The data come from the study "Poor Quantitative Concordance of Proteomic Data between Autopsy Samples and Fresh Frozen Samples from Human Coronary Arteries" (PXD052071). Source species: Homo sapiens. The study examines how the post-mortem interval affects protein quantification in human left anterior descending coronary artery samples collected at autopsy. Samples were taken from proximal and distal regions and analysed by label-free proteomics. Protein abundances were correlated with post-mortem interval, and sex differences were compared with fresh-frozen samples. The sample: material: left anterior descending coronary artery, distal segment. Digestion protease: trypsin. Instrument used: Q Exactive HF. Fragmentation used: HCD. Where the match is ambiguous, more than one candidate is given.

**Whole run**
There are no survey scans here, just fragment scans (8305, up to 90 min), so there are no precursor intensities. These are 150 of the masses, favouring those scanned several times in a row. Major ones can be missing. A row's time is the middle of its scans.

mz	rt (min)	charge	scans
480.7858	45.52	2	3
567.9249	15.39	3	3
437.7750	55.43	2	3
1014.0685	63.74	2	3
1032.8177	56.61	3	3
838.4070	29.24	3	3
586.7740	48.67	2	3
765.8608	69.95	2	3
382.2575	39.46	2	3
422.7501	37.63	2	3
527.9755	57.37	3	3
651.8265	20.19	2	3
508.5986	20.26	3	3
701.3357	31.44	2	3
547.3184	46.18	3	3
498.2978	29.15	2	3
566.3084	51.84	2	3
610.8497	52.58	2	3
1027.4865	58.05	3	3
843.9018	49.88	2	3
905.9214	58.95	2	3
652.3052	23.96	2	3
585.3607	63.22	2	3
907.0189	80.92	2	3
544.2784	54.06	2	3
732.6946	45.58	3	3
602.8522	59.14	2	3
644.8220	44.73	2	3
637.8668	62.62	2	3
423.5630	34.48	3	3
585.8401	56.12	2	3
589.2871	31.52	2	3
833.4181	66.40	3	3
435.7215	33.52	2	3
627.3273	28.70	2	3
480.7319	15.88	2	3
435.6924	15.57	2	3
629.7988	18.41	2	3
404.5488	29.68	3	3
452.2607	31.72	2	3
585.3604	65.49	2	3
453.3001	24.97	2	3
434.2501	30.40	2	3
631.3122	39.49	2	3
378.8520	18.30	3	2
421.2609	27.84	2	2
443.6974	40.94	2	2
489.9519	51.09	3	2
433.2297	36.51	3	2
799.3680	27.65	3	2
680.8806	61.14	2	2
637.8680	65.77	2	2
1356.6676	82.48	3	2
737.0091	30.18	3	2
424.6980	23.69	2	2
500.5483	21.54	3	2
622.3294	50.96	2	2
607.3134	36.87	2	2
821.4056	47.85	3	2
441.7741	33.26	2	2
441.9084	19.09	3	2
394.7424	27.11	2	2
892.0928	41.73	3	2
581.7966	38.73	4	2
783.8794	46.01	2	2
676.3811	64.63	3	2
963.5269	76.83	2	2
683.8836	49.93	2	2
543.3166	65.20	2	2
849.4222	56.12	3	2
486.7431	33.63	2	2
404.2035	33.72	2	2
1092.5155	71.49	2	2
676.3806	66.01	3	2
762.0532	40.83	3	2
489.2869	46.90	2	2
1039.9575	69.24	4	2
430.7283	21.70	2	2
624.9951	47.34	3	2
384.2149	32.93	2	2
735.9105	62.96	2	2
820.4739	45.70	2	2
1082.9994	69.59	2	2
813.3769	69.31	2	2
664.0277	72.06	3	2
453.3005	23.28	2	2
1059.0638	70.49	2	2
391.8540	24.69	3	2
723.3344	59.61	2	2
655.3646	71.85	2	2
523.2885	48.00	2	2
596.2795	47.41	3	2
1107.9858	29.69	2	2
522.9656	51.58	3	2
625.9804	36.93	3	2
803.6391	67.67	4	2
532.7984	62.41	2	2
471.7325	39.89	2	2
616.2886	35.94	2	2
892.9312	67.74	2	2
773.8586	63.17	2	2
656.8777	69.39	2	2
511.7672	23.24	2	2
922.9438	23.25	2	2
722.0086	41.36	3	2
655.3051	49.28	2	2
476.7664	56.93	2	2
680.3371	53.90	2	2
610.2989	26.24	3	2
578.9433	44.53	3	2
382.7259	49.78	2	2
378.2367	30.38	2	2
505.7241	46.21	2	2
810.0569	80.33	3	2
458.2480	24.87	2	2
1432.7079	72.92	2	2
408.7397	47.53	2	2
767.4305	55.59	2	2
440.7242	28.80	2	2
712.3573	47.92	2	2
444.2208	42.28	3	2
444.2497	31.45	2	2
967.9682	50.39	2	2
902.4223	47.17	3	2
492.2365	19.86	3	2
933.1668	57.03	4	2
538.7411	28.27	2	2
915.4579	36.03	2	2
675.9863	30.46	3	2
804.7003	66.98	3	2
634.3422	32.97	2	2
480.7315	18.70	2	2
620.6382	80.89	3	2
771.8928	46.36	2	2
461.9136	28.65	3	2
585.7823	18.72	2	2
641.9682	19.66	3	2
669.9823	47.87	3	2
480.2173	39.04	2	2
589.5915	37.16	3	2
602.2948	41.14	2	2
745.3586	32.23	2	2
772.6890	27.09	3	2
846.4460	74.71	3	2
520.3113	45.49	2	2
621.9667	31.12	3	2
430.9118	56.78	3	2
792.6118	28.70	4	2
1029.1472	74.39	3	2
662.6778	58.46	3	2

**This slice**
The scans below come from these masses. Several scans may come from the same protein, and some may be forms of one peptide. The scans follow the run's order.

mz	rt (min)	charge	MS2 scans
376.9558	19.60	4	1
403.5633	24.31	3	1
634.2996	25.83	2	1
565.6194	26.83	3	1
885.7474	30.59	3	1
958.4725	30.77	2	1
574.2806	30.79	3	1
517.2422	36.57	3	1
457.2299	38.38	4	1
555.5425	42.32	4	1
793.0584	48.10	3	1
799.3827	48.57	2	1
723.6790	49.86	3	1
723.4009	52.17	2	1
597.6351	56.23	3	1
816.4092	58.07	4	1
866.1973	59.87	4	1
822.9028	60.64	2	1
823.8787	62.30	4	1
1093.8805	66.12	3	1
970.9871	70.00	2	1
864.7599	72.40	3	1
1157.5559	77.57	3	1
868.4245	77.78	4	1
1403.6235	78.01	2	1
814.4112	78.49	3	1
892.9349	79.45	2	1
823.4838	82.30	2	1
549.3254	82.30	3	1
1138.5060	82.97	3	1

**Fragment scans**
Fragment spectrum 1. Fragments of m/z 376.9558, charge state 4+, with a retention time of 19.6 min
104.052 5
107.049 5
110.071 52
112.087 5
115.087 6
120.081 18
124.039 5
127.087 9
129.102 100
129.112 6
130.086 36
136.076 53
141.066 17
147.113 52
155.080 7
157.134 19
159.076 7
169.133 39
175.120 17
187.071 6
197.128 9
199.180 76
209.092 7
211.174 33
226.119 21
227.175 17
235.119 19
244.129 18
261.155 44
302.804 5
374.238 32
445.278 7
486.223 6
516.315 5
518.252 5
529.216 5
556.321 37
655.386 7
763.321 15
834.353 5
Labelled peaks: 110.071 immonium H | 129.102 y1-H2O | 130.086 y1-NH3 | 136.076 immonium Y | 147.113 y1 | 199.180 a2 | 227.175 b2 | 235.119 internal PH | 244.129 y2-NH3 | 261.155 y2 | 374.238 y3 | 445.278 y4 | 486.223 internal PHHN | 516.315 y5 | 529.216 internal HNYN | 763.321 internal PHHNYN
Best match: IIPHHNYNAAINK
Probability correct: 0.99
Source protein: Coagulation factor IX (F9, P00740)

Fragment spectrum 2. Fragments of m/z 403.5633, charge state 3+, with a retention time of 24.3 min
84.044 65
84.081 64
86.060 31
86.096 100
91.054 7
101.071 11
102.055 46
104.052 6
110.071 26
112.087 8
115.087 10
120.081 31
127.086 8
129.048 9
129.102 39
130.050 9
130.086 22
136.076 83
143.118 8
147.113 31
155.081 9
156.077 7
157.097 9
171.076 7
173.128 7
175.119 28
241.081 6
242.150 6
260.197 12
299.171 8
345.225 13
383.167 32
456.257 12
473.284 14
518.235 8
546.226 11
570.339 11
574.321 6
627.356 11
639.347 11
Labelled peaks: 84.044 immonium Q-NH3 | 84.081 immonium K-NH3 | 86.096 immonium L/I | 101.071 immonium Q | 112.087 immonium R-NH3 | 171.076 b2 | 175.119 y1 | 299.171 b3 | 345.225 y3 | 456.257 y4-NH3 | 473.284 y4 | 570.339 y5 | 627.356 y6 | 639.347 b7
Best match: GP[Oxidation]KGLP[Oxidation]GPQGLR
Probability correct: 0.70
Source protein: Collagen alpha-1(VIII) chain (COL8A1, P27658), if the peptide is right

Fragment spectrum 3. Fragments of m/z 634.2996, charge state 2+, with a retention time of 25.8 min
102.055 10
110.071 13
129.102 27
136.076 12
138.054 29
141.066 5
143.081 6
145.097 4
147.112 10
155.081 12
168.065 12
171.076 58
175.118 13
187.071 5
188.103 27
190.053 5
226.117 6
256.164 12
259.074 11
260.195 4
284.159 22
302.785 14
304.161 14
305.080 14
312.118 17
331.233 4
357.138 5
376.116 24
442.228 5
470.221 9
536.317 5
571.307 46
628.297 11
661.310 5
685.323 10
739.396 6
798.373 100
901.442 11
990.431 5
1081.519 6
Labelled peaks: 102.055 immonium E | 175.118 y1 | 187.071 b2 | 284.159 internal P[Oxidation]GL | 357.138 b4 | 442.228 a5 | 470.221 b5 | 628.297 y6 | 685.323 y7 | 798.373 y8 | 1081.519 y11
Best match: GEP[Oxidation]GLP[Oxidation]GPP[Oxidation]GEGR
Probability correct: 0.70
Source protein: Collagen alpha-2(VIII) chain (COL8A2, P25067), if the peptide is right

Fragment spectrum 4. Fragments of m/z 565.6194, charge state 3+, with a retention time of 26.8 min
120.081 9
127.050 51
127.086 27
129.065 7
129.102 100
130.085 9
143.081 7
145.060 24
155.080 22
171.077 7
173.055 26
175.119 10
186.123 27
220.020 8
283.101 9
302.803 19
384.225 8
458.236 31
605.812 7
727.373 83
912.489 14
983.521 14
Labelled peaks: 127.086 internal GP-CO | 129.065 internal AG | 143.081 internal P[Oxidation]G-CO | 145.060 a2 | 155.080 internal GP | 171.077 internal P[Oxidation]G | 173.055 b2 | 175.119 y1 | 186.123 internal GK | 283.101 b3-H2O | 458.236 y4 | 727.373 y7 | 912.489 y9 | 983.521 y10
Best match: GDQGPSGLAGKP[Oxidation]GVPGER
Probability correct: 0.40
Source protein: Collagen alpha-2(VIII) chain (COL8A2, P25067), if the peptide is right

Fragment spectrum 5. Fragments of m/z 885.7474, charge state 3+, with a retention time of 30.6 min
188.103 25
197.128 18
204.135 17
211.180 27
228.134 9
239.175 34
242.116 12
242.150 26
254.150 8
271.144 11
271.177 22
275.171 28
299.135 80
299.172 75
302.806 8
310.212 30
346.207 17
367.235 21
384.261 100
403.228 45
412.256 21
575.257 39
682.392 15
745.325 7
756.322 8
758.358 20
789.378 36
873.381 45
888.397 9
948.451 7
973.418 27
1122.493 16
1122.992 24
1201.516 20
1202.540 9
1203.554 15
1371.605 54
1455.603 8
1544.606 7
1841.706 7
Labelled peaks: none made
Best match: not identified

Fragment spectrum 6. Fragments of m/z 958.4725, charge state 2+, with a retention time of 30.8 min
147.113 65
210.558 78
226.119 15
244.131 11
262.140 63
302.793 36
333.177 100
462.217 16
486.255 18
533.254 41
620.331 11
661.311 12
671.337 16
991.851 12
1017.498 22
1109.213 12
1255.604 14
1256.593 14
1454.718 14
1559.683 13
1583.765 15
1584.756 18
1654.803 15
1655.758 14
Labelled peaks: 147.113 y1 | 244.131 y2-H2O | 262.140 y2 | 333.177 y3 | 462.217 y4 | 486.255 b4 | 533.254 y5 | 661.311 y6 | 671.337 b6 | 1017.498 y9 | 1454.718 b13 | 1583.765 b14 | 1584.756 b14 isotope | 1654.803 b15
Best match: LDKENAIDRAEQAEADK
Probability correct: 0.50
Other possibilities: LDKENALDRAEQAEADK 0.50
Source protein: Tropomyosin alpha-1 chain (TPM1, P09493) (or a close relative)

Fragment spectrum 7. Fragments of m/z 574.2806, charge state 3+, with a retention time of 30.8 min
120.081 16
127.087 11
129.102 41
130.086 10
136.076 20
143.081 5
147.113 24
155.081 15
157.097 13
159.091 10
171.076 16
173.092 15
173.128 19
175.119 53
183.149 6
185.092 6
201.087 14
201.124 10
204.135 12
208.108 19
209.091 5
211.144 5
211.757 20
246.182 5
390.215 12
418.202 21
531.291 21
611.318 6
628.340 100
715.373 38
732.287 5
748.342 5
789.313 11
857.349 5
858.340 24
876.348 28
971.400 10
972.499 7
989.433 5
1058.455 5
Labelled peaks: 157.097 internal PS-CO | 173.128 internal SL-CO | 175.119 y1 | 183.149 internal PL-CO | 185.092 internal PS | 201.124 internal SL | 208.108 b2-H2O | 209.091 b2-NH3 | 211.144 internal PL | 418.202 y3 | 531.291 y4 | 611.318 y5-NH3 | 628.340 y5 | 715.373 y6 | 732.287 b7-NH3 | 789.313 b8-NH3 | 876.348 b9-NH3 | 972.499 y9 | 989.433 b10-NH3
Best match: QPSPSHDGSLSPLQDR
Probability correct: 0.90
Source protein: Protein phosphatase 1 regulatory subunit 14A (PPP1R14A, Q96A00)

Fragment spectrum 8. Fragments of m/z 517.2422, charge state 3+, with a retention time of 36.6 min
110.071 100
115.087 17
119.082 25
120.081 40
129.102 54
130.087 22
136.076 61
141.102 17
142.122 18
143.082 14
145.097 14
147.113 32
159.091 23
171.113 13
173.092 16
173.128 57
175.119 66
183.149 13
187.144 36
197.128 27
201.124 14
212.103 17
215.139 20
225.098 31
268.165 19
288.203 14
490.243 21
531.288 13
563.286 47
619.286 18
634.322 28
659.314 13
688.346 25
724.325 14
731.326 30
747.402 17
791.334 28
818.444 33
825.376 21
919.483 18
Labelled peaks: 175.119 y1 | 688.346 y6 | 731.326 b7
Best match: REGTGTEMPMIGDR
Probability correct: 0.60
Source protein: Peptidyl-prolyl cis-trans isomerase FKBP4 (FKBP4, Q02790), if the peptide is right

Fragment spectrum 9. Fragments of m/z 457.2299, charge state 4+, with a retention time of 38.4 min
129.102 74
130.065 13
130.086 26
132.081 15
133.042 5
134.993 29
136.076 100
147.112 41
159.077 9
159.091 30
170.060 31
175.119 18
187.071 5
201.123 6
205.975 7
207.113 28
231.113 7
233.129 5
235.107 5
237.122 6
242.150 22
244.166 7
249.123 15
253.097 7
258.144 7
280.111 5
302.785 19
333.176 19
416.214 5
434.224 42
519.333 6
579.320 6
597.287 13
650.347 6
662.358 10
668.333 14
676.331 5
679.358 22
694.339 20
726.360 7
Labelled peaks: 129.102 y1-H2O | 130.086 y1-NH3 | 136.076 immonium Y | 147.112 y1 | 159.077 internal TG | 187.071 internal GE | 249.123 a2 | 258.144 y2-H2O | 333.176 y3 | 416.214 y4-H2O | 434.224 y4 | 597.287 y5 | 694.339 y6
Best match: EFKDREDLVPYTGEK
Probability correct: 0.90
Source protein: Tropomodulin-1 (TMOD1, P28289)

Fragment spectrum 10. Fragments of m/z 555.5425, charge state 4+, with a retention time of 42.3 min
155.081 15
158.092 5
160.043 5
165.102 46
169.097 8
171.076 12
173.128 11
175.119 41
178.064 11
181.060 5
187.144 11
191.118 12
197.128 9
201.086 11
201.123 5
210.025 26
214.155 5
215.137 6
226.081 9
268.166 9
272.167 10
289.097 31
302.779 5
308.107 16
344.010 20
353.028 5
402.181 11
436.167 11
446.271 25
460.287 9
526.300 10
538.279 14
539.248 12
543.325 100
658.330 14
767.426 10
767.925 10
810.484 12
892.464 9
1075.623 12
Labelled peaks: 155.081 internal PG | 158.092 y1-NH3 | 169.097 internal PA | 175.119 y1 | 187.144 internal LT-CO | 197.128 internal VP | 215.137 internal LT | 268.166 internal PAV | 272.167 y5^2 | 289.097 internal C[Carbamidomethyl]Q | 308.107 b2 | 402.181 internal C[Carbamidomethyl]QL | 436.167 b3 | 446.271 y4 | 526.300 y5-NH3 | 543.325 y5 | 767.426 y16^2 | 767.925 y16^2 isotope | 810.484 y8 | 1075.623 y11
Best match: FC[Carbamidomethyl]QLHSSGARPPAPAVPGLTR
Probability correct: 0.90
Source protein: Latent-transforming growth factor beta-binding protein 4 (LTBP4, Q8N2S1)

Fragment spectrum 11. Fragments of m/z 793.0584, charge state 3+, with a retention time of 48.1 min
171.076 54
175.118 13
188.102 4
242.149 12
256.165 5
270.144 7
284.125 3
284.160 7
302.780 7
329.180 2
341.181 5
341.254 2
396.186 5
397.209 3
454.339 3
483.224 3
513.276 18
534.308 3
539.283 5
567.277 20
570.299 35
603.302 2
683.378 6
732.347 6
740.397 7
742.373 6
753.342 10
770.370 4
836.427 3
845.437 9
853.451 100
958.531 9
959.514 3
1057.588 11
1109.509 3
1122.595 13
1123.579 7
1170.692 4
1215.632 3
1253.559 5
Labelled peaks: none made
Best match: no confident match

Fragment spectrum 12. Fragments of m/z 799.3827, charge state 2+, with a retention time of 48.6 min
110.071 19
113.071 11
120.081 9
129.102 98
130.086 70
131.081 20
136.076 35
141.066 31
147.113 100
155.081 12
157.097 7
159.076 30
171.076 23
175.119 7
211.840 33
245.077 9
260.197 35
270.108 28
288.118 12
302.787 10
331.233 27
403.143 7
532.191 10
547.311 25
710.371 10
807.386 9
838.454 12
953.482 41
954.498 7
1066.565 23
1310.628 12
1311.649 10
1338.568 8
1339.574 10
Labelled peaks: 129.102 y1-H2O | 130.086 y1-NH3 | 131.081 a2 | 136.076 immonium Y | 141.066 b2-H2O | 147.113 y1 | 159.076 b2 | 245.077 internal ED | 260.197 y2 | 270.108 b3-H2O | 288.118 b3 | 331.233 y3 | 403.143 b4 | 532.191 b5 | 547.311 y5 | 710.371 y6 | 838.454 y7 | 953.482 y8 | 1066.565 y9 | 1310.628 y11 | 1338.568 b12 | 1339.574 b12 isotope
Best match: GTEDELDKYSEALK
Probability correct: 0.99
Source protein: Tropomyosin alpha-1 chain (TPM1, P09493) (or a close relative)

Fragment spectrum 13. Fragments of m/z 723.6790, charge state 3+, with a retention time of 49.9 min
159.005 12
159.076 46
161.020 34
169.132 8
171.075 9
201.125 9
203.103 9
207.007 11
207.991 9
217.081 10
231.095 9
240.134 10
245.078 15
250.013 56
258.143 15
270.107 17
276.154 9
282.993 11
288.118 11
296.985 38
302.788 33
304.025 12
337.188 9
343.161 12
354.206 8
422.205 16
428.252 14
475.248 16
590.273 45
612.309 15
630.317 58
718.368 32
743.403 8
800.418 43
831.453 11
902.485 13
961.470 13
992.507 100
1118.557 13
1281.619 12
Compared with scan 12, the neutral mass is about 571.26 Da heavier. Shared peaks include that scan's b2 and b3. Shifted by that mass: that scan's y1 to 718.368 (y6 here), y2 to 831.453 (y7 here), y3 to 902.485 (y8 here), y5 to 1118.557 (y10 here), y6 to 1281.619 (y11 here).
Labelled peaks: 159.076 b2 | 258.143 y2-H2O | 270.107 b3-H2O | 276.154 y2 | 288.118 b3 | 475.248 y4 | 590.273 y5 | 718.368 y6 | 831.453 y7 | 902.485 y8 | 1118.557 y10 | 1281.619 y11
Best match: GTEDELDKYSEALKDAQEK
Probability correct: 0.99
Source protein: Tropomyosin alpha-1 chain (TPM1, P09493) (or a close relative)

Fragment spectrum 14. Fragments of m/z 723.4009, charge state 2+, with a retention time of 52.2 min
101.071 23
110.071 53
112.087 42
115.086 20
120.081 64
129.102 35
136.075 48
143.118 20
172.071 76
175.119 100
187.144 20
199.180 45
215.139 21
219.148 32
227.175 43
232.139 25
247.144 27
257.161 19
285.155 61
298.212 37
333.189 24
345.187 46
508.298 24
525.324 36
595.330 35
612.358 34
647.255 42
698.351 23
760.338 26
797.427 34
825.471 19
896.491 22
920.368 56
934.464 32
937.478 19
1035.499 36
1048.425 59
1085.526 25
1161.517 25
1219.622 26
Labelled peaks: 101.071 immonium Q | 112.087 immonium R-NH3 | 175.119 y1 | 199.180 a2 | 227.175 b2 | 232.139 y2 | 298.212 b3 | 333.189 y3 | 934.464 y9 | 1035.499 y10 | 1219.622 y12
Best match: ILALTSAQISDTGR
Probability correct: 0.99
Source protein: Hemicentin-1 (HMCN1, Q96RW7)

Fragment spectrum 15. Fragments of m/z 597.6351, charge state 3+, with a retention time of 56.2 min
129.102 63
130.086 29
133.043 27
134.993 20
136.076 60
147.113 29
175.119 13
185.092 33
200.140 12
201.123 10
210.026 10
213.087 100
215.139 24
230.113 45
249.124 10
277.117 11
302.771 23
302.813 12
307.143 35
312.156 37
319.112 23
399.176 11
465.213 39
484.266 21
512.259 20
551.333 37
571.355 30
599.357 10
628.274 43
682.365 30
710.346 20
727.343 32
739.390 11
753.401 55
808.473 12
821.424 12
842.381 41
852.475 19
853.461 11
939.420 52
Labelled peaks: 129.102 y1-H2O | 130.086 y1-NH3 | 133.043 immonium C(cam) | 136.076 immonium Y | 147.113 y1 | 185.092 internal PD-CO | 213.087 internal PD | 307.143 y2 | 312.156 internal VPD | 399.176 b4 | 465.213 y4 | 484.266 a5 | 512.259 b5 | 628.274 y5 | 682.365 b7 | 727.343 y6 | 753.401 b8 | 852.475 b9 | 939.420 y8
Best match: GFGHIGIAVPDVYSAC[Carbamidomethyl]K
Probability correct: 0.99
Source protein: Lactoylglutathione lyase (GLO1, Q04760)

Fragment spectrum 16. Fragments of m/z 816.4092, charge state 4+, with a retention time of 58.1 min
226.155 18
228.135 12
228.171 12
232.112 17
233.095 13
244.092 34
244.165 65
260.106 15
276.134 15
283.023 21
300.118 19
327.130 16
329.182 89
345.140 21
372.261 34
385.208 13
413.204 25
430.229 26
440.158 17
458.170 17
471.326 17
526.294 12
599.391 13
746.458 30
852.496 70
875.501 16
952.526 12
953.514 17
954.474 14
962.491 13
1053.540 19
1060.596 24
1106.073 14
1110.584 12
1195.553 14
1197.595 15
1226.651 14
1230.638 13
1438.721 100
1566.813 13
Labelled peaks: 226.155 y2-H2O | 228.135 internal NL | 228.171 internal VK | 232.112 internal QM-CO | 233.095 internal MT | 244.092 internal EN | 244.165 y2 | 260.106 internal QM | 276.134 internal FQ | 329.182 b3 | 372.261 y3 | 471.326 y4 | 599.391 y5 | 746.458 y6 | 875.501 y7 | 1053.540 y18-NH3^2 | 1226.651 y10 | 1438.721 y12 | 1566.813 y13
Best match: SIQMTNQTFSTVENLKPN[Deamidated]TSYEFQVKPK picked at isotope +2
Probability correct: 0.90
Source protein: Target of Nesh-SH3 (ABI3BP, Q7Z7G0)

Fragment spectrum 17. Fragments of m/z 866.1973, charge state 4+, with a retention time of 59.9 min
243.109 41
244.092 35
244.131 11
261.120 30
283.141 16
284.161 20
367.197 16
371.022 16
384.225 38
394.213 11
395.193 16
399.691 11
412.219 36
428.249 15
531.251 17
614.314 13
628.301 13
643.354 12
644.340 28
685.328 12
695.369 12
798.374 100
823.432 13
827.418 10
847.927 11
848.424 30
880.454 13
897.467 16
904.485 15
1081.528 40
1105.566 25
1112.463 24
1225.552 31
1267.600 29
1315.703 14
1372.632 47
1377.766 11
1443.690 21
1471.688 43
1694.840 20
Labelled peaks: 244.092 internal GEG | 283.141 internal QGP | 284.161 internal GIP[Oxidation] | 384.225 a5 | 394.213 b5-H2O | 399.691 y8^2 | 412.219 b5 | 428.249 internal LKGE | 531.251 y5 | 628.301 y6 | 685.328 y7 | 695.369 b8 | 798.374 y8 | 823.432 b9 | 880.454 b10 | 1081.528 y11 | 1105.566 b13 | 1267.600 y13 | 1315.703 b15
Best match: GPSGIP[Oxidation]GLQGPAGPIGP[Oxidation]QGLP[Oxidation]GLKGEP[Oxidation]GLP[Oxidation]GPP[Oxidation]GEGR
Probability correct: 0.25
Other possibilities: GPSGIP[Oxidation]GLQGPAGP[Oxidation]IGPQGLP[Oxidation]GLKGEP[Oxidation]GLP[Oxidation]GPP[Oxidation]GEGR 0.10
Source protein: Collagen alpha-2(VIII) chain (COL8A2, P25067), if the peptide is right

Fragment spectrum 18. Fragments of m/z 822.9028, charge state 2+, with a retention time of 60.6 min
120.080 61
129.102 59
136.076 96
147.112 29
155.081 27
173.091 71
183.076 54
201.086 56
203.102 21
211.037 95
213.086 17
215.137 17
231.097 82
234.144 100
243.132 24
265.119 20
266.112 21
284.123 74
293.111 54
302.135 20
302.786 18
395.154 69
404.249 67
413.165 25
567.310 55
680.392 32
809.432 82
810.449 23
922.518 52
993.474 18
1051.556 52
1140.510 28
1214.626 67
Labelled peaks: 129.102 y1-H2O | 136.076 immonium Y | 147.112 y1 | 173.091 a2 | 183.076 b2-H2O | 201.086 b2 | 203.102 internal TE-CO | 213.086 internal TE-H2O | 215.137 internal EI-CO | 231.097 internal TE | 234.144 y2 | 243.132 internal EI | 265.119 internal EY-CO | 284.123 b3-H2O | 293.111 internal EY | 302.135 b3 | 404.249 y4 | 413.165 b4-H2O | 567.310 y5 | 680.392 y6 | 809.432 y7 | 922.518 y8 | 1051.556 y9 | 1214.626 y10
Best match: EATEYEIELYGISK
Probability correct: 0.99
Source protein: Tenascin (TNC, P24821)

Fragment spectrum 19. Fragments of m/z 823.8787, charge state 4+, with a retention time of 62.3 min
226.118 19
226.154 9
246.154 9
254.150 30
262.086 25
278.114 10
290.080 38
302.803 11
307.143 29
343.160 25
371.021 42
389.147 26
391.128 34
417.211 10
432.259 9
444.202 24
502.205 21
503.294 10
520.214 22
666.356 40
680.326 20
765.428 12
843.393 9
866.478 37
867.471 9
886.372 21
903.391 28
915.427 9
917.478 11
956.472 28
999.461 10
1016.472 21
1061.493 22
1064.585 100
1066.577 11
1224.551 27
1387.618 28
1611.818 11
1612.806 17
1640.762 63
Labelled peaks: 254.150 internal VPG | 307.143 y2 | 389.147 b3-NH3 | 391.128 internal TC[Carbamidomethyl]E | 417.211 internal PGVY | 444.202 y3 | 502.205 b4-H2O | 520.214 b4 | 680.326 y5 | 843.393 y6 | 886.372 b8-NH3 | 903.391 b8 | 999.461 b9-NH3 | 1016.472 b9 | 1061.493 y8 | 1224.551 y9 | 1387.618 y10 | 1640.762 y13
Best match: QNYNPQTGIFTC[Carbamidomethyl]EVPGVYYFAYHVHC[Carbamidomethyl]K
Probability correct: 0.90
Source protein: Collagen alpha-1(VIII) chain (COL8A1, P27658)

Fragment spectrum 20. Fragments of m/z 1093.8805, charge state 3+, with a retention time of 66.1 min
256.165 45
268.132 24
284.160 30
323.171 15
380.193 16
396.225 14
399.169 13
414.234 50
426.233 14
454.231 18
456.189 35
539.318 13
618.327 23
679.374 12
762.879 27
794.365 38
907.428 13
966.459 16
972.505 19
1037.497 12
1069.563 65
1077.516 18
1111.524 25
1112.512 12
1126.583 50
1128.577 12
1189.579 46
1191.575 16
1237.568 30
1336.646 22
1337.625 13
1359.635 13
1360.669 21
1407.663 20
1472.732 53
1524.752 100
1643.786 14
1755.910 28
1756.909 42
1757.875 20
Labelled peaks: 284.160 y3-NH3 | 396.225 b5 | 399.169 internal P[Oxidation]GPM | 414.234 y4 | 454.231 internal P[Oxidation]GLP[Oxidation]G | 456.189 internal P[Oxidation]GPMG | 618.327 y6 | 679.374 b8 | 762.879 y16^2 | 972.505 y10 | 1069.563 y11 | 1126.583 y12 | 1189.579 b14 | 1359.635 b16 | 1472.732 b17 | 1524.752 y16 | 1755.910 b20 | 1756.909 b20 isotope
Best match: GPIGAP[Oxidation]GIGGP[Oxidation]PGEP[Oxidation]GLP[Oxidation]GIP[Oxidation]GPMGPP[Oxidation]GAIGFP[Oxidation]GPK
Probability correct: 0.35
Source protein: Collagen alpha-1(VIII) chain (COL8A1, P27658), if the peptide is right

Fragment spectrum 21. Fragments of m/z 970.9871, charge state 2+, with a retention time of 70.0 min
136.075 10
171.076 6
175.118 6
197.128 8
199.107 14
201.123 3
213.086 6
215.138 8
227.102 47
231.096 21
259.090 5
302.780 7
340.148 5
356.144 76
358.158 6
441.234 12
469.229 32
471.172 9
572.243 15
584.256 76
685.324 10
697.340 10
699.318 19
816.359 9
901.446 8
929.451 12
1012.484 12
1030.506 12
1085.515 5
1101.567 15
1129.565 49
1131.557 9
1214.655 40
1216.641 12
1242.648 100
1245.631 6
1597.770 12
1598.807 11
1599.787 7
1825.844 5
Labelled peaks: 197.128 internal IT-H2O | 199.107 internal PE-CO | 201.123 internal TV | 213.086 y2-H2O | 215.138 internal IT | 227.102 internal PE | 231.096 y2 | 259.090 internal EE | 340.148 internal EDI-H2O | 356.144 internal PEE | 358.158 internal EDI | 469.229 internal IPEE | 572.243 b5 | 584.256 y5-H2O | 685.324 b6 | 699.318 y6 | 816.359 b7 | 929.451 b8 | 1012.484 b9-H2O | 1030.506 b9 | 1101.567 a10 | 1129.565 b10 | 1214.655 a11 | 1242.648 b11 | 1597.770 b14
Best match: RGNEDIMITVIPEEIDP
Probability correct: 0.99
Source protein: Serine protease HTRA1 (HTRA1, Q92743)

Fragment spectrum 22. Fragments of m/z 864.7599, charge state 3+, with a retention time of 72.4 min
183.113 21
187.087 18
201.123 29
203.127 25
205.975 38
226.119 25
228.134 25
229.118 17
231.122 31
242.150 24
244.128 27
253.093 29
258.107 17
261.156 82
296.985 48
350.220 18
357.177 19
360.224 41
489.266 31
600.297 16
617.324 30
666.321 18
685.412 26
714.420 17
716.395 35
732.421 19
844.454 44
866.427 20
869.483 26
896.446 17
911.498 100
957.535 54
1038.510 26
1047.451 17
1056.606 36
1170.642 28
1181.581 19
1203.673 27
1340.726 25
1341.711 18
Labelled peaks: 201.123 internal EV-CO | 228.134 b2 | 229.118 internal EV | 242.150 internal IQ | 244.128 y2-NH3 | 258.107 internal QE | 261.156 y2 | 357.177 internal VQE | 360.224 y3 | 489.266 y4 | 600.297 y5-NH3 | 617.324 y5 | 716.395 y6 | 844.454 y7 | 957.535 y8 | 1038.510 y18^2 | 1056.606 y9 | 1203.673 y10 | 1340.726 y11
Best match: LNWTAADN[Deamidated]AYEHFVIQVQEVNK picked at isotope +2
Probability correct: 0.55
Other possibilities: LN[Deamidated]WTAADNAYEHFVIQVQEVNK picked at isotope +2 0.30
Source protein: Tenascin (TNC, P24821)

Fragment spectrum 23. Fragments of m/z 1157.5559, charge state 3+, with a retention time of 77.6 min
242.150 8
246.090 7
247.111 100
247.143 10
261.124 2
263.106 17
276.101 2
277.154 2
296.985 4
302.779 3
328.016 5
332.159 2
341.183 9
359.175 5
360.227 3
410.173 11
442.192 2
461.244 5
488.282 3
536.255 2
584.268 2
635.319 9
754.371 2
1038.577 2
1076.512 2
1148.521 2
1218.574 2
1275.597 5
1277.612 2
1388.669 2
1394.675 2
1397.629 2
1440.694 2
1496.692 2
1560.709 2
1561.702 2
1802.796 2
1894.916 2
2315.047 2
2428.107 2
Labelled peaks: 242.150 internal LQ | 247.111 y2 | 247.143 b2 | 261.124 internal YP | 276.101 internal QM[Oxidation] | 277.154 internal LY | 360.227 b3 | 410.173 y3 | 442.192 internal PSEQ | 488.282 b4 | 536.255 internal FLQM[Oxidation] | 584.268 internal PSEQAA | 635.319 b5 | 1076.512 b9 | 1218.574 b11 | 1275.597 b12 | 1388.669 b13
Best match: VFLQM[Oxidation]PSEQAAGLYAGQYVHSSFSGYLLYPM
Probability correct: 0.90
Source protein: Collagen alpha-1(VIII) chain (COL8A1, P27658)

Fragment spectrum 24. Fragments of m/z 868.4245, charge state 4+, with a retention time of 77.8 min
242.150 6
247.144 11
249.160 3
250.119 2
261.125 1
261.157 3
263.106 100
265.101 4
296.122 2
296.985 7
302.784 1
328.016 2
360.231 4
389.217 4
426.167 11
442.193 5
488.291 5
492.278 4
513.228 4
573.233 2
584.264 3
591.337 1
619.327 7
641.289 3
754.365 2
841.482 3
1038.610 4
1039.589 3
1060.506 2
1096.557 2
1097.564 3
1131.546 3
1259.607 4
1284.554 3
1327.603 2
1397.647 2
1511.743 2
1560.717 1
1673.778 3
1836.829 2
The same neutral mass as scan 23, in a different charge state and at about the same time. A modification may sit on another residue here, which would move the fragments between the two sites. Recurring here: that scan's b2, b3 and b4.
Labelled peaks: 242.150 internal LQ | 247.144 b2 | 261.125 internal YP | 261.157 internal FL | 263.106 y2 | 360.231 b3 | 389.217 internal FLQ | 426.167 y3 | 442.193 internal PSEQ | 488.291 b4 | 513.228 internal PSEQA | 584.264 internal PSEQAA | 619.327 b5 | 1060.506 b9 | 1131.546 b10 | 1259.607 b12
Best match: VFLQMPSEQAAGLYAGQYVHSSFSGYLLYPM[Oxidation]
Probability correct: 0.90
Source protein: Collagen alpha-1(VIII) chain (COL8A1, P27658)

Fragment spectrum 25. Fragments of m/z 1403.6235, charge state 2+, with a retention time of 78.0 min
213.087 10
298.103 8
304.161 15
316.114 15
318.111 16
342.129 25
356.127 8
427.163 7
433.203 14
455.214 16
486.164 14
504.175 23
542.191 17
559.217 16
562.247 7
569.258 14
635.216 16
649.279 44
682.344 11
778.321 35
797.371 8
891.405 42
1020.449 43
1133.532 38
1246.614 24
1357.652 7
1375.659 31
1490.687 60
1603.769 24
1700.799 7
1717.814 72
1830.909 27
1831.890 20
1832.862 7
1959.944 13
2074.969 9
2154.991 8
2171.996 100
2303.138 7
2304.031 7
Labelled peaks: 213.087 internal PD | 298.103 internal EAD-H2O | 304.161 y2 | 316.114 internal EAD | 318.111 b3 | 342.129 internal PDE | 433.203 y3 | 455.214 internal PDEI | 486.164 b5-H2O | 504.175 b5 | 562.247 y4 | 569.258 internal PDEIN | 635.216 b6 | 649.279 y5 | 682.344 internal PDEINI | 778.321 y6 | 891.405 y7 | 1020.449 y8 | 1133.532 y9 | 1246.614 y10 | 1357.652 y11-H2O | 1375.659 y11 | 1490.687 y12 | 1603.769 y13 | 1700.799 y14-NH3 | 1717.814 y14 | 1830.909 y15 | 1959.944 y16 | 2074.969 y17 | 2154.991 y18-NH3
Best match: GMEADMPDEINIDELLELESEEER
Probability correct: 0.99
Source protein: Protein phosphatase 1 regulatory subunit 14A (PPP1R14A, Q96A00)

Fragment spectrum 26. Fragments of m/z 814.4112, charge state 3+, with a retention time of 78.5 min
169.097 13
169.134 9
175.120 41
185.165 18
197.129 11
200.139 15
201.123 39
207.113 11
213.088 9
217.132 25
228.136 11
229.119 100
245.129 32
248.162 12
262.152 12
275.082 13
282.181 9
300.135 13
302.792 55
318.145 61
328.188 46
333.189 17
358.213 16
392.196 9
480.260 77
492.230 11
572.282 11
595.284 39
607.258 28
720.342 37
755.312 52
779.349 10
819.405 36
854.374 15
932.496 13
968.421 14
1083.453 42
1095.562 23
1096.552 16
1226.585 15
Labelled peaks: 201.123 a2 | 229.119 b2 | 248.162 y2 | 282.181 internal LPA | 328.188 b3 | 492.230 y4 | 607.258 y5 | 720.342 y6 | 819.405 y7 | 932.496 y8 | 1095.562 y9 | 1226.585 y10
Best match: VEVLPALTDNYMYLVIDDETK
Probability correct: 0.99
Source protein: Hydroxyacylglutathione hydrolase, mitochondrial (HAGH, Q16775)

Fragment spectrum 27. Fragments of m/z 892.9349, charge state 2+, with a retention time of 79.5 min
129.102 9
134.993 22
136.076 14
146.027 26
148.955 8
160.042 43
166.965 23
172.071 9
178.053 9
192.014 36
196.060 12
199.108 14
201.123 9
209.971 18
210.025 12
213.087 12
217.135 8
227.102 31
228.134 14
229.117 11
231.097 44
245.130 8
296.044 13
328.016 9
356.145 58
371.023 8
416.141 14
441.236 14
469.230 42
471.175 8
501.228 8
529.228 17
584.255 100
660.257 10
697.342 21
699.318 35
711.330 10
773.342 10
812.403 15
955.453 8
Compared with scan 21, the neutral mass is about 156.10 Da lighter. The peaks in common include that scan's y2 and y6. Shifted by that mass: that scan's b5 to 416.141 (b4 here), b6 to 529.228 (b5 here), b8 to 773.342 (b7 here).
Labelled peaks: 172.071 b2 | 213.087 y2-H2O | 231.097 y2 | 356.145 internal PEE | 416.141 b4 | 469.230 internal IPEE | 501.228 a5 | 529.228 b5 | 584.255 y5-H2O | 699.318 y6 | 773.342 b7 | 812.403 y7 | 955.453 b9-H2O
Best match: GNEDIMITVIPEEIDP
Probability correct: 0.99
Source protein: Serine protease HTRA1 (HTRA1, Q92743)

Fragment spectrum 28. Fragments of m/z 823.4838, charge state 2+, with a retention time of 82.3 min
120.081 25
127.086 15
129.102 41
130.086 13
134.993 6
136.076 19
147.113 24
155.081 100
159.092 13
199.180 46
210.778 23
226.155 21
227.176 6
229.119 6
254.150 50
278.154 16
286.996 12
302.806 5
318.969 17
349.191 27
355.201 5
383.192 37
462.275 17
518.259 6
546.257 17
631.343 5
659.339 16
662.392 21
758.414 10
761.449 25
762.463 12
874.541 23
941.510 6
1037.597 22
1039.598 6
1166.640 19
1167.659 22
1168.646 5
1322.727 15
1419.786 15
Labelled peaks: 127.086 internal PG-CO | 129.102 y1-H2O | 130.086 y1-NH3 | 136.076 immonium Y | 147.113 y1 | 155.081 internal PG | 199.180 a2 | 227.176 b2 | 229.119 internal VE | 254.150 internal PGV | 278.154 y2 | 349.191 y3 | 383.192 internal PGVE | 462.275 y4 | 546.257 internal PGVEY | 659.339 internal PGVEYL | 662.392 y6 | 758.414 y14-NH3^2 | 761.449 y7 | 874.541 y8 | 1037.597 y9 | 1166.640 y10 | 1322.727 y12 | 1419.786 y13
Best match: LIPGVEYLVSIIAMK
Probability correct: 0.99
Source protein: Tenascin (TNC, P24821)

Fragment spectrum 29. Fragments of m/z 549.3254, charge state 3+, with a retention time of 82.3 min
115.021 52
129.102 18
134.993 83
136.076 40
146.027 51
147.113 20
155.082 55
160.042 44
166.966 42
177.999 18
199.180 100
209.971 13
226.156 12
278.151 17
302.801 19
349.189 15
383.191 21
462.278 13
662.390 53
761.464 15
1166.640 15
Same neutral mass as scan 28, in a different charge state and at about the same time. Shared peaks include scan 28's y1, y2, y3, y4, y6, y7 and y10.
Labelled peaks: 129.102 y1-H2O | 136.076 immonium Y | 147.113 y1 | 155.082 internal PG | 199.180 a2 | 278.151 y2 | 349.189 y3 | 383.191 internal PGVE | 462.278 y4 | 662.390 y6 | 761.464 y7 | 1166.640 y10
Best match: LIPGVEYLVSIIAMK
Probability correct: 0.99
Source protein: Tenascin (TNC, P24821)

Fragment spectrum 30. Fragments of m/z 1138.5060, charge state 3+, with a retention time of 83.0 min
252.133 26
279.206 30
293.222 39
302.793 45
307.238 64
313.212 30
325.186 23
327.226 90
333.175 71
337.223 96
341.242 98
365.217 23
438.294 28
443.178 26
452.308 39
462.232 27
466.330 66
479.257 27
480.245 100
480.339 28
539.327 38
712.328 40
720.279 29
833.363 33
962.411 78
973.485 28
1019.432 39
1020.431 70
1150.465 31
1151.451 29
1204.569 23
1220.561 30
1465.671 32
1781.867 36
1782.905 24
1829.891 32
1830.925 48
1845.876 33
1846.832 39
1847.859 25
Labelled peaks: 252.133 internal PGP | 325.186 internal PIN | 333.175 y3 | 365.217 internal PGPI | 443.178 internal PTDE | 462.232 y4-H2O | 479.257 internal PGPIN | 480.245 y4 | 712.328 y6 | 720.279 b6 | 833.363 b7 | 962.411 b8 | 1019.432 b9 | 1150.465 b10 | 1204.569 y10 | 1465.671 y12 | 1829.891 y16
Best match: NPTDEYLEGMM[Oxidation]SEAPGPINFTMFLTMFGEK
Probability correct: 0.55
Other possibilities: NPTDEYLEGMMSEAPGPINFTM[Oxidation]FLTMFGEK 0.30
Source protein: Myosin regulatory light polypeptide 9 (MYL9, P24844)

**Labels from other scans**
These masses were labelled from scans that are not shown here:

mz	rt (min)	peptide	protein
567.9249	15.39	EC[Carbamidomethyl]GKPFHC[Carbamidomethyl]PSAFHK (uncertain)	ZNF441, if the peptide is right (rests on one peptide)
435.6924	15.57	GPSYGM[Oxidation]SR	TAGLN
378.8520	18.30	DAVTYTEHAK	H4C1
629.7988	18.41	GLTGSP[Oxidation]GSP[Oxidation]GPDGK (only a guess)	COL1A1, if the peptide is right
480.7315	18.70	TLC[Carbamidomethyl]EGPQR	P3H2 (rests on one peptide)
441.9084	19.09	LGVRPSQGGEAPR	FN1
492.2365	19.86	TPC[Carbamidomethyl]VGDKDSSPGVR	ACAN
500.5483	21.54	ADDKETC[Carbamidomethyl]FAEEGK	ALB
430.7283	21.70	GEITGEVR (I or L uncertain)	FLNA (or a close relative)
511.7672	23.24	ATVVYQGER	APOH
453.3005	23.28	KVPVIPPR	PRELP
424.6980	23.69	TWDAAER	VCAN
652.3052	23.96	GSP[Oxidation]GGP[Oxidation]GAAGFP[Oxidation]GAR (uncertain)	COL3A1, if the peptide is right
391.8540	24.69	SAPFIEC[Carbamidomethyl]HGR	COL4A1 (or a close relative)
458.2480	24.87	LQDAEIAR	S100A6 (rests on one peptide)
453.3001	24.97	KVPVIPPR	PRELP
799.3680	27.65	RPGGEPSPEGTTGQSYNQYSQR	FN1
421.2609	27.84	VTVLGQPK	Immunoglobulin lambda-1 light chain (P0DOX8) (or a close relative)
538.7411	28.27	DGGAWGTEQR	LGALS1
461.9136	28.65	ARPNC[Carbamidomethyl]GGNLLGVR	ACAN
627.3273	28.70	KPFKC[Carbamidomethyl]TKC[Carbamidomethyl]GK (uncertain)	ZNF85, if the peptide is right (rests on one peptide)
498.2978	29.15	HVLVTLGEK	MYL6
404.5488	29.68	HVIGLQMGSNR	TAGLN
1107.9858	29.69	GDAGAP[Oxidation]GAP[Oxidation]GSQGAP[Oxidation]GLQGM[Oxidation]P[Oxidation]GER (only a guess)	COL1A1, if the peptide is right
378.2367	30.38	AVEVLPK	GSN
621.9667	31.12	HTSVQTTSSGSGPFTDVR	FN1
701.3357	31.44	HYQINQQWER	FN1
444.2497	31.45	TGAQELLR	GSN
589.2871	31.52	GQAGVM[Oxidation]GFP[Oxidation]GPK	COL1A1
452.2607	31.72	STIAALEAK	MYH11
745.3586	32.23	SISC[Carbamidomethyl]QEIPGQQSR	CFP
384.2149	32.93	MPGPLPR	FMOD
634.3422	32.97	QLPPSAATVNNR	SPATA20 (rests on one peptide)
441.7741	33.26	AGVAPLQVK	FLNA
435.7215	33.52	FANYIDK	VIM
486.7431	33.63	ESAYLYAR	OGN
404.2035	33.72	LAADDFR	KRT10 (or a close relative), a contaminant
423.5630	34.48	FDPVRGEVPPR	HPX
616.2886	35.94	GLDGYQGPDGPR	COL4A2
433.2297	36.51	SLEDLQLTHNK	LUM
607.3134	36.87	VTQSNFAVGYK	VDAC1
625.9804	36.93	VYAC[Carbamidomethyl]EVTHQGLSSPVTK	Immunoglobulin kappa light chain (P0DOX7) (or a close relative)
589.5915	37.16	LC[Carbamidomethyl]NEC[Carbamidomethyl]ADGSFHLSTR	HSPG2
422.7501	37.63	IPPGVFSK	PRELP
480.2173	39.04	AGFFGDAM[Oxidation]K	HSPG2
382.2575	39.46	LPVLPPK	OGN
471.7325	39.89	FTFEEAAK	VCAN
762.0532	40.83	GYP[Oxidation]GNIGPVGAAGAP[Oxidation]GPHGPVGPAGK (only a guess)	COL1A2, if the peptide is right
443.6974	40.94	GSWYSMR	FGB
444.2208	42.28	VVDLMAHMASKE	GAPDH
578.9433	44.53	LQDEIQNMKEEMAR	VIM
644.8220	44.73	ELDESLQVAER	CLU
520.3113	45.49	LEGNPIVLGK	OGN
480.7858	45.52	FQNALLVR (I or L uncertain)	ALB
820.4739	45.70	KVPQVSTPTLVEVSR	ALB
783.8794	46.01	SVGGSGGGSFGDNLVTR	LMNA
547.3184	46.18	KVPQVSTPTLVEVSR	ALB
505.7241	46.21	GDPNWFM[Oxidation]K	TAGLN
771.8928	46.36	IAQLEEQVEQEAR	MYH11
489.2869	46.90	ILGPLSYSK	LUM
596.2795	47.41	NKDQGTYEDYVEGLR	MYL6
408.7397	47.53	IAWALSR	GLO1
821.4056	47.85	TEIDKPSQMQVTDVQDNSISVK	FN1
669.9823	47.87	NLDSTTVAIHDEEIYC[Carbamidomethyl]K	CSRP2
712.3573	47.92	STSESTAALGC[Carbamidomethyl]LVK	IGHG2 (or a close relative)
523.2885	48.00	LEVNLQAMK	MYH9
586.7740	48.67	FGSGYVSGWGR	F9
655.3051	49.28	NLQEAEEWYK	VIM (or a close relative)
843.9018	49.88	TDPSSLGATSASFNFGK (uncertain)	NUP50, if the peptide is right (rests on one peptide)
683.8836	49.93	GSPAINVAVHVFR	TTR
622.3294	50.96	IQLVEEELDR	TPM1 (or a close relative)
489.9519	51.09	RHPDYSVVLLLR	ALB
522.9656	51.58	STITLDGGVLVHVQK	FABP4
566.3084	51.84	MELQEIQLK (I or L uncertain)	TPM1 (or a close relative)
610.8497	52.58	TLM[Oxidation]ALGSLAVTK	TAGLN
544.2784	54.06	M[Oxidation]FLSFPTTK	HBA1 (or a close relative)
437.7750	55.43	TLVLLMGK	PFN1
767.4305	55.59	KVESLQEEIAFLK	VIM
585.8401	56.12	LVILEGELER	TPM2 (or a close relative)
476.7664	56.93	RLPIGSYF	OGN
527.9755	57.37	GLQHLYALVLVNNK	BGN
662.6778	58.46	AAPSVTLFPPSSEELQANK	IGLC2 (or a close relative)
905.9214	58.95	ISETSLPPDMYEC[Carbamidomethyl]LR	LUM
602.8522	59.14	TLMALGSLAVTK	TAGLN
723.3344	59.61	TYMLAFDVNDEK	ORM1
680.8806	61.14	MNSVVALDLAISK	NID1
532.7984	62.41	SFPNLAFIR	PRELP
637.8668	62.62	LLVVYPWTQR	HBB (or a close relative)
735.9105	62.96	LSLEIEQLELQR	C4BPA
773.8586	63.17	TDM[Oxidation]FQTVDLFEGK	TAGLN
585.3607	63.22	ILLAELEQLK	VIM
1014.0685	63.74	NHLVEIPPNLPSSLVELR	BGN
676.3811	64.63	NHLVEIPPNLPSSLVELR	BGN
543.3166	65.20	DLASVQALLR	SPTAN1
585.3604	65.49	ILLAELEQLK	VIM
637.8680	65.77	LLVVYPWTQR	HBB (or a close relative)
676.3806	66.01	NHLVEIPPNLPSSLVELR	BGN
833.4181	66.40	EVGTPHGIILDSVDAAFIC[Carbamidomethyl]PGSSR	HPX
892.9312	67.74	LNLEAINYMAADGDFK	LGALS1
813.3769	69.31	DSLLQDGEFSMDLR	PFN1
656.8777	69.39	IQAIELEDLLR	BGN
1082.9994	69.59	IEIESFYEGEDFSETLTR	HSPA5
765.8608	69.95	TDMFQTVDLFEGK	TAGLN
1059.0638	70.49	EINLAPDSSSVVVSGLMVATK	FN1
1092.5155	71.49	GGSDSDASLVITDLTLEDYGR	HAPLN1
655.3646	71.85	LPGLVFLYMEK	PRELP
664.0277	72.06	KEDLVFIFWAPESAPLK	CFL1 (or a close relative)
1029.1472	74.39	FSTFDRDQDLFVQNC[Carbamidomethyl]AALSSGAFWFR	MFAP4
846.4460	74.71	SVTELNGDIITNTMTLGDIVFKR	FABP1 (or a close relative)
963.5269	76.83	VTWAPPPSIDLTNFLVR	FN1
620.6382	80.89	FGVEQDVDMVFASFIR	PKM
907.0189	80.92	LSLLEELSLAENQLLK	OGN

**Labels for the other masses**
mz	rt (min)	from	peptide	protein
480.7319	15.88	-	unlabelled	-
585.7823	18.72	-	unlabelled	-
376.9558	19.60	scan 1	IIPHHNYNAAINK	F9
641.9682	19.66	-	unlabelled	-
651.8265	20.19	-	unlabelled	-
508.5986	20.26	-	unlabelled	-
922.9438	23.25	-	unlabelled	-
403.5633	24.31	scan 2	GP[Oxidation]KGLP[Oxidation]GPQGLR (uncertain)	COL8A1, if the peptide is right
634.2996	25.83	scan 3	GEP[Oxidation]GLP[Oxidation]GPP[Oxidation]GEGR (uncertain)	COL8A2, if the peptide is right
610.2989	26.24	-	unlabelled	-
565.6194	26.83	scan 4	GDQGPSGLAGKP[Oxidation]GVPGER (only a guess)	COL8A2, if the peptide is right
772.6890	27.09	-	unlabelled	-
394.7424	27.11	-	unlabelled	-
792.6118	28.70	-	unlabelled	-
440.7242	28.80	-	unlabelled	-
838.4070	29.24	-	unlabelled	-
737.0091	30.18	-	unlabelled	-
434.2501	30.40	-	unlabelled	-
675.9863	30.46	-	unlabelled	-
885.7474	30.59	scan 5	unlabelled	-
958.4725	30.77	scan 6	LDKENAIDRAEQAEADK (I or L uncertain)	TPM1 (or a close relative)
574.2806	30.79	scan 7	QPSPSHDGSLSPLQDR	PPP1R14A
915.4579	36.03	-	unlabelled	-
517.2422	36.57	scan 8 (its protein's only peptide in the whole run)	REGTGTEMPMIGDR (uncertain)	FKBP4, if the peptide is right (rests on one peptide)
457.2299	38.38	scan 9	EFKDREDLVPYTGEK	TMOD1
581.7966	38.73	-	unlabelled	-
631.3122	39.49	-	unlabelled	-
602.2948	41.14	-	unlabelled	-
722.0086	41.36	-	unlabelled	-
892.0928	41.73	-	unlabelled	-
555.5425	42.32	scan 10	FC[Carbamidomethyl]QLHSSGARPPAPAVPGLTR	LTBP4
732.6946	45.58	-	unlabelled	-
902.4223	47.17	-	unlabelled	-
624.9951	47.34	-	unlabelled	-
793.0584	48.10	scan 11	unlabelled	-
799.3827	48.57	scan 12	GTEDELDKYSEALK	TPM1 (or a close relative)
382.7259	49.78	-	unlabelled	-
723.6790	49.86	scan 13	GTEDELDKYSEALKDAQEK	TPM1 (or a close relative)
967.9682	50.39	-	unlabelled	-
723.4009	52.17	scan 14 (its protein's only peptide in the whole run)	ILALTSAQISDTGR	HMCN1 (rests on one peptide)
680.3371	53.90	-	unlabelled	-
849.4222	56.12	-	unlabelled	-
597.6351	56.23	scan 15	GFGHIGIAVPDVYSAC[Carbamidomethyl]K	GLO1
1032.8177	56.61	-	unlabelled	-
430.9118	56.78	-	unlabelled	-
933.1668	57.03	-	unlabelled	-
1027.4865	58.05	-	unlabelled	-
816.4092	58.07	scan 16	SIQMTNQTFSTVENLKPN[Deamidated]TSYEFQVKPK picked at isotope +2	ABI3BP
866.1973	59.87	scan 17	GPSGIP[Oxidation]GLQGPAGPIGP[Oxidation]QGLP[Oxidation]GLKGEP[Oxidation]GLP[Oxidation]GPP[Oxidation]GEGR (only a guess)	COL8A2, if the peptide is right
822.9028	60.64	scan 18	EATEYEIELYGISK	TNC
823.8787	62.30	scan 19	QNYNPQTGIFTC[Carbamidomethyl]EVPGVYYFAYHVHC[Carbamidomethyl]K	COL8A1
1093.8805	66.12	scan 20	GPIGAP[Oxidation]GIGGP[Oxidation]PGEP[Oxidation]GLP[Oxidation]GIP[Oxidation]GPMGPP[Oxidation]GAIGFP[Oxidation]GPK (only a guess)	COL8A1, if the peptide is right
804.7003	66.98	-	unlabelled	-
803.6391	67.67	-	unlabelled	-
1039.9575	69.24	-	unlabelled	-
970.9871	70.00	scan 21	RGNEDIMITVIPEEIDP	HTRA1
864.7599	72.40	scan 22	LNWTAADN[Deamidated]AYEHFVIQVQEVNK picked at isotope +2 (uncertain)	TNC
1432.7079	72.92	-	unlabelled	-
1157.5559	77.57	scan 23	VFLQM[Oxidation]PSEQAAGLYAGQYVHSSFSGYLLYPM	COL8A1
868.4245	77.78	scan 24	VFLQMPSEQAAGLYAGQYVHSSFSGYLLYPM[Oxidation]	COL8A1
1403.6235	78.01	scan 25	GMEADMPDEINIDELLELESEEER	PPP1R14A
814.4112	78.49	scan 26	VEVLPALTDNYMYLVIDDETK	HAGH
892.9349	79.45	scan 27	GNEDIMITVIPEEIDP	HTRA1
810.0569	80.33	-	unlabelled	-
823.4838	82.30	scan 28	LIPGVEYLVSIIAMK	TNC
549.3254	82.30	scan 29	LIPGVEYLVSIIAMK	TNC
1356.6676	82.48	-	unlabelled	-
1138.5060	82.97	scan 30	NPTDEYLEGMM[Oxidation]SEAPGPINFTMFLTMFGEK (site uncertain)	MYL9

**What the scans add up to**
- Scans 6, 12 and 13: 3 peptides of Tropomyosin alpha-1 chain (TPM1, P09493). These scans cover residues 13-29 and 52-70 of its 284 residues. Each could also come from a close relative.
- Scans 7 and 25: 2 peptides of Protein phosphatase 1 regulatory subunit 14A (PPP1R14A, Q96A00). These scans cover residues 66-89 and 126-141 of its 147 residues.
- Scans 18, 22, 28 and 29: 3 peptides of Tenascin (TNC, P24821). These scans cover residues 1365-1386, 1682-1695 and 1769-1783 of its 2201 residues.
- Scans 19, 23 and 24: 2 peptides of Collagen alpha-1(VIII) chain (COL8A1, P27658). These scans cover residues 644-670 and 714-744 of its 744 residues. Scans 2 and 20 may belong here too.
- Scans 21 and 27: 2 peptides of Serine protease HTRA1 (HTRA1, Q92743). These scans cover residues 464-480 of its 480 residues.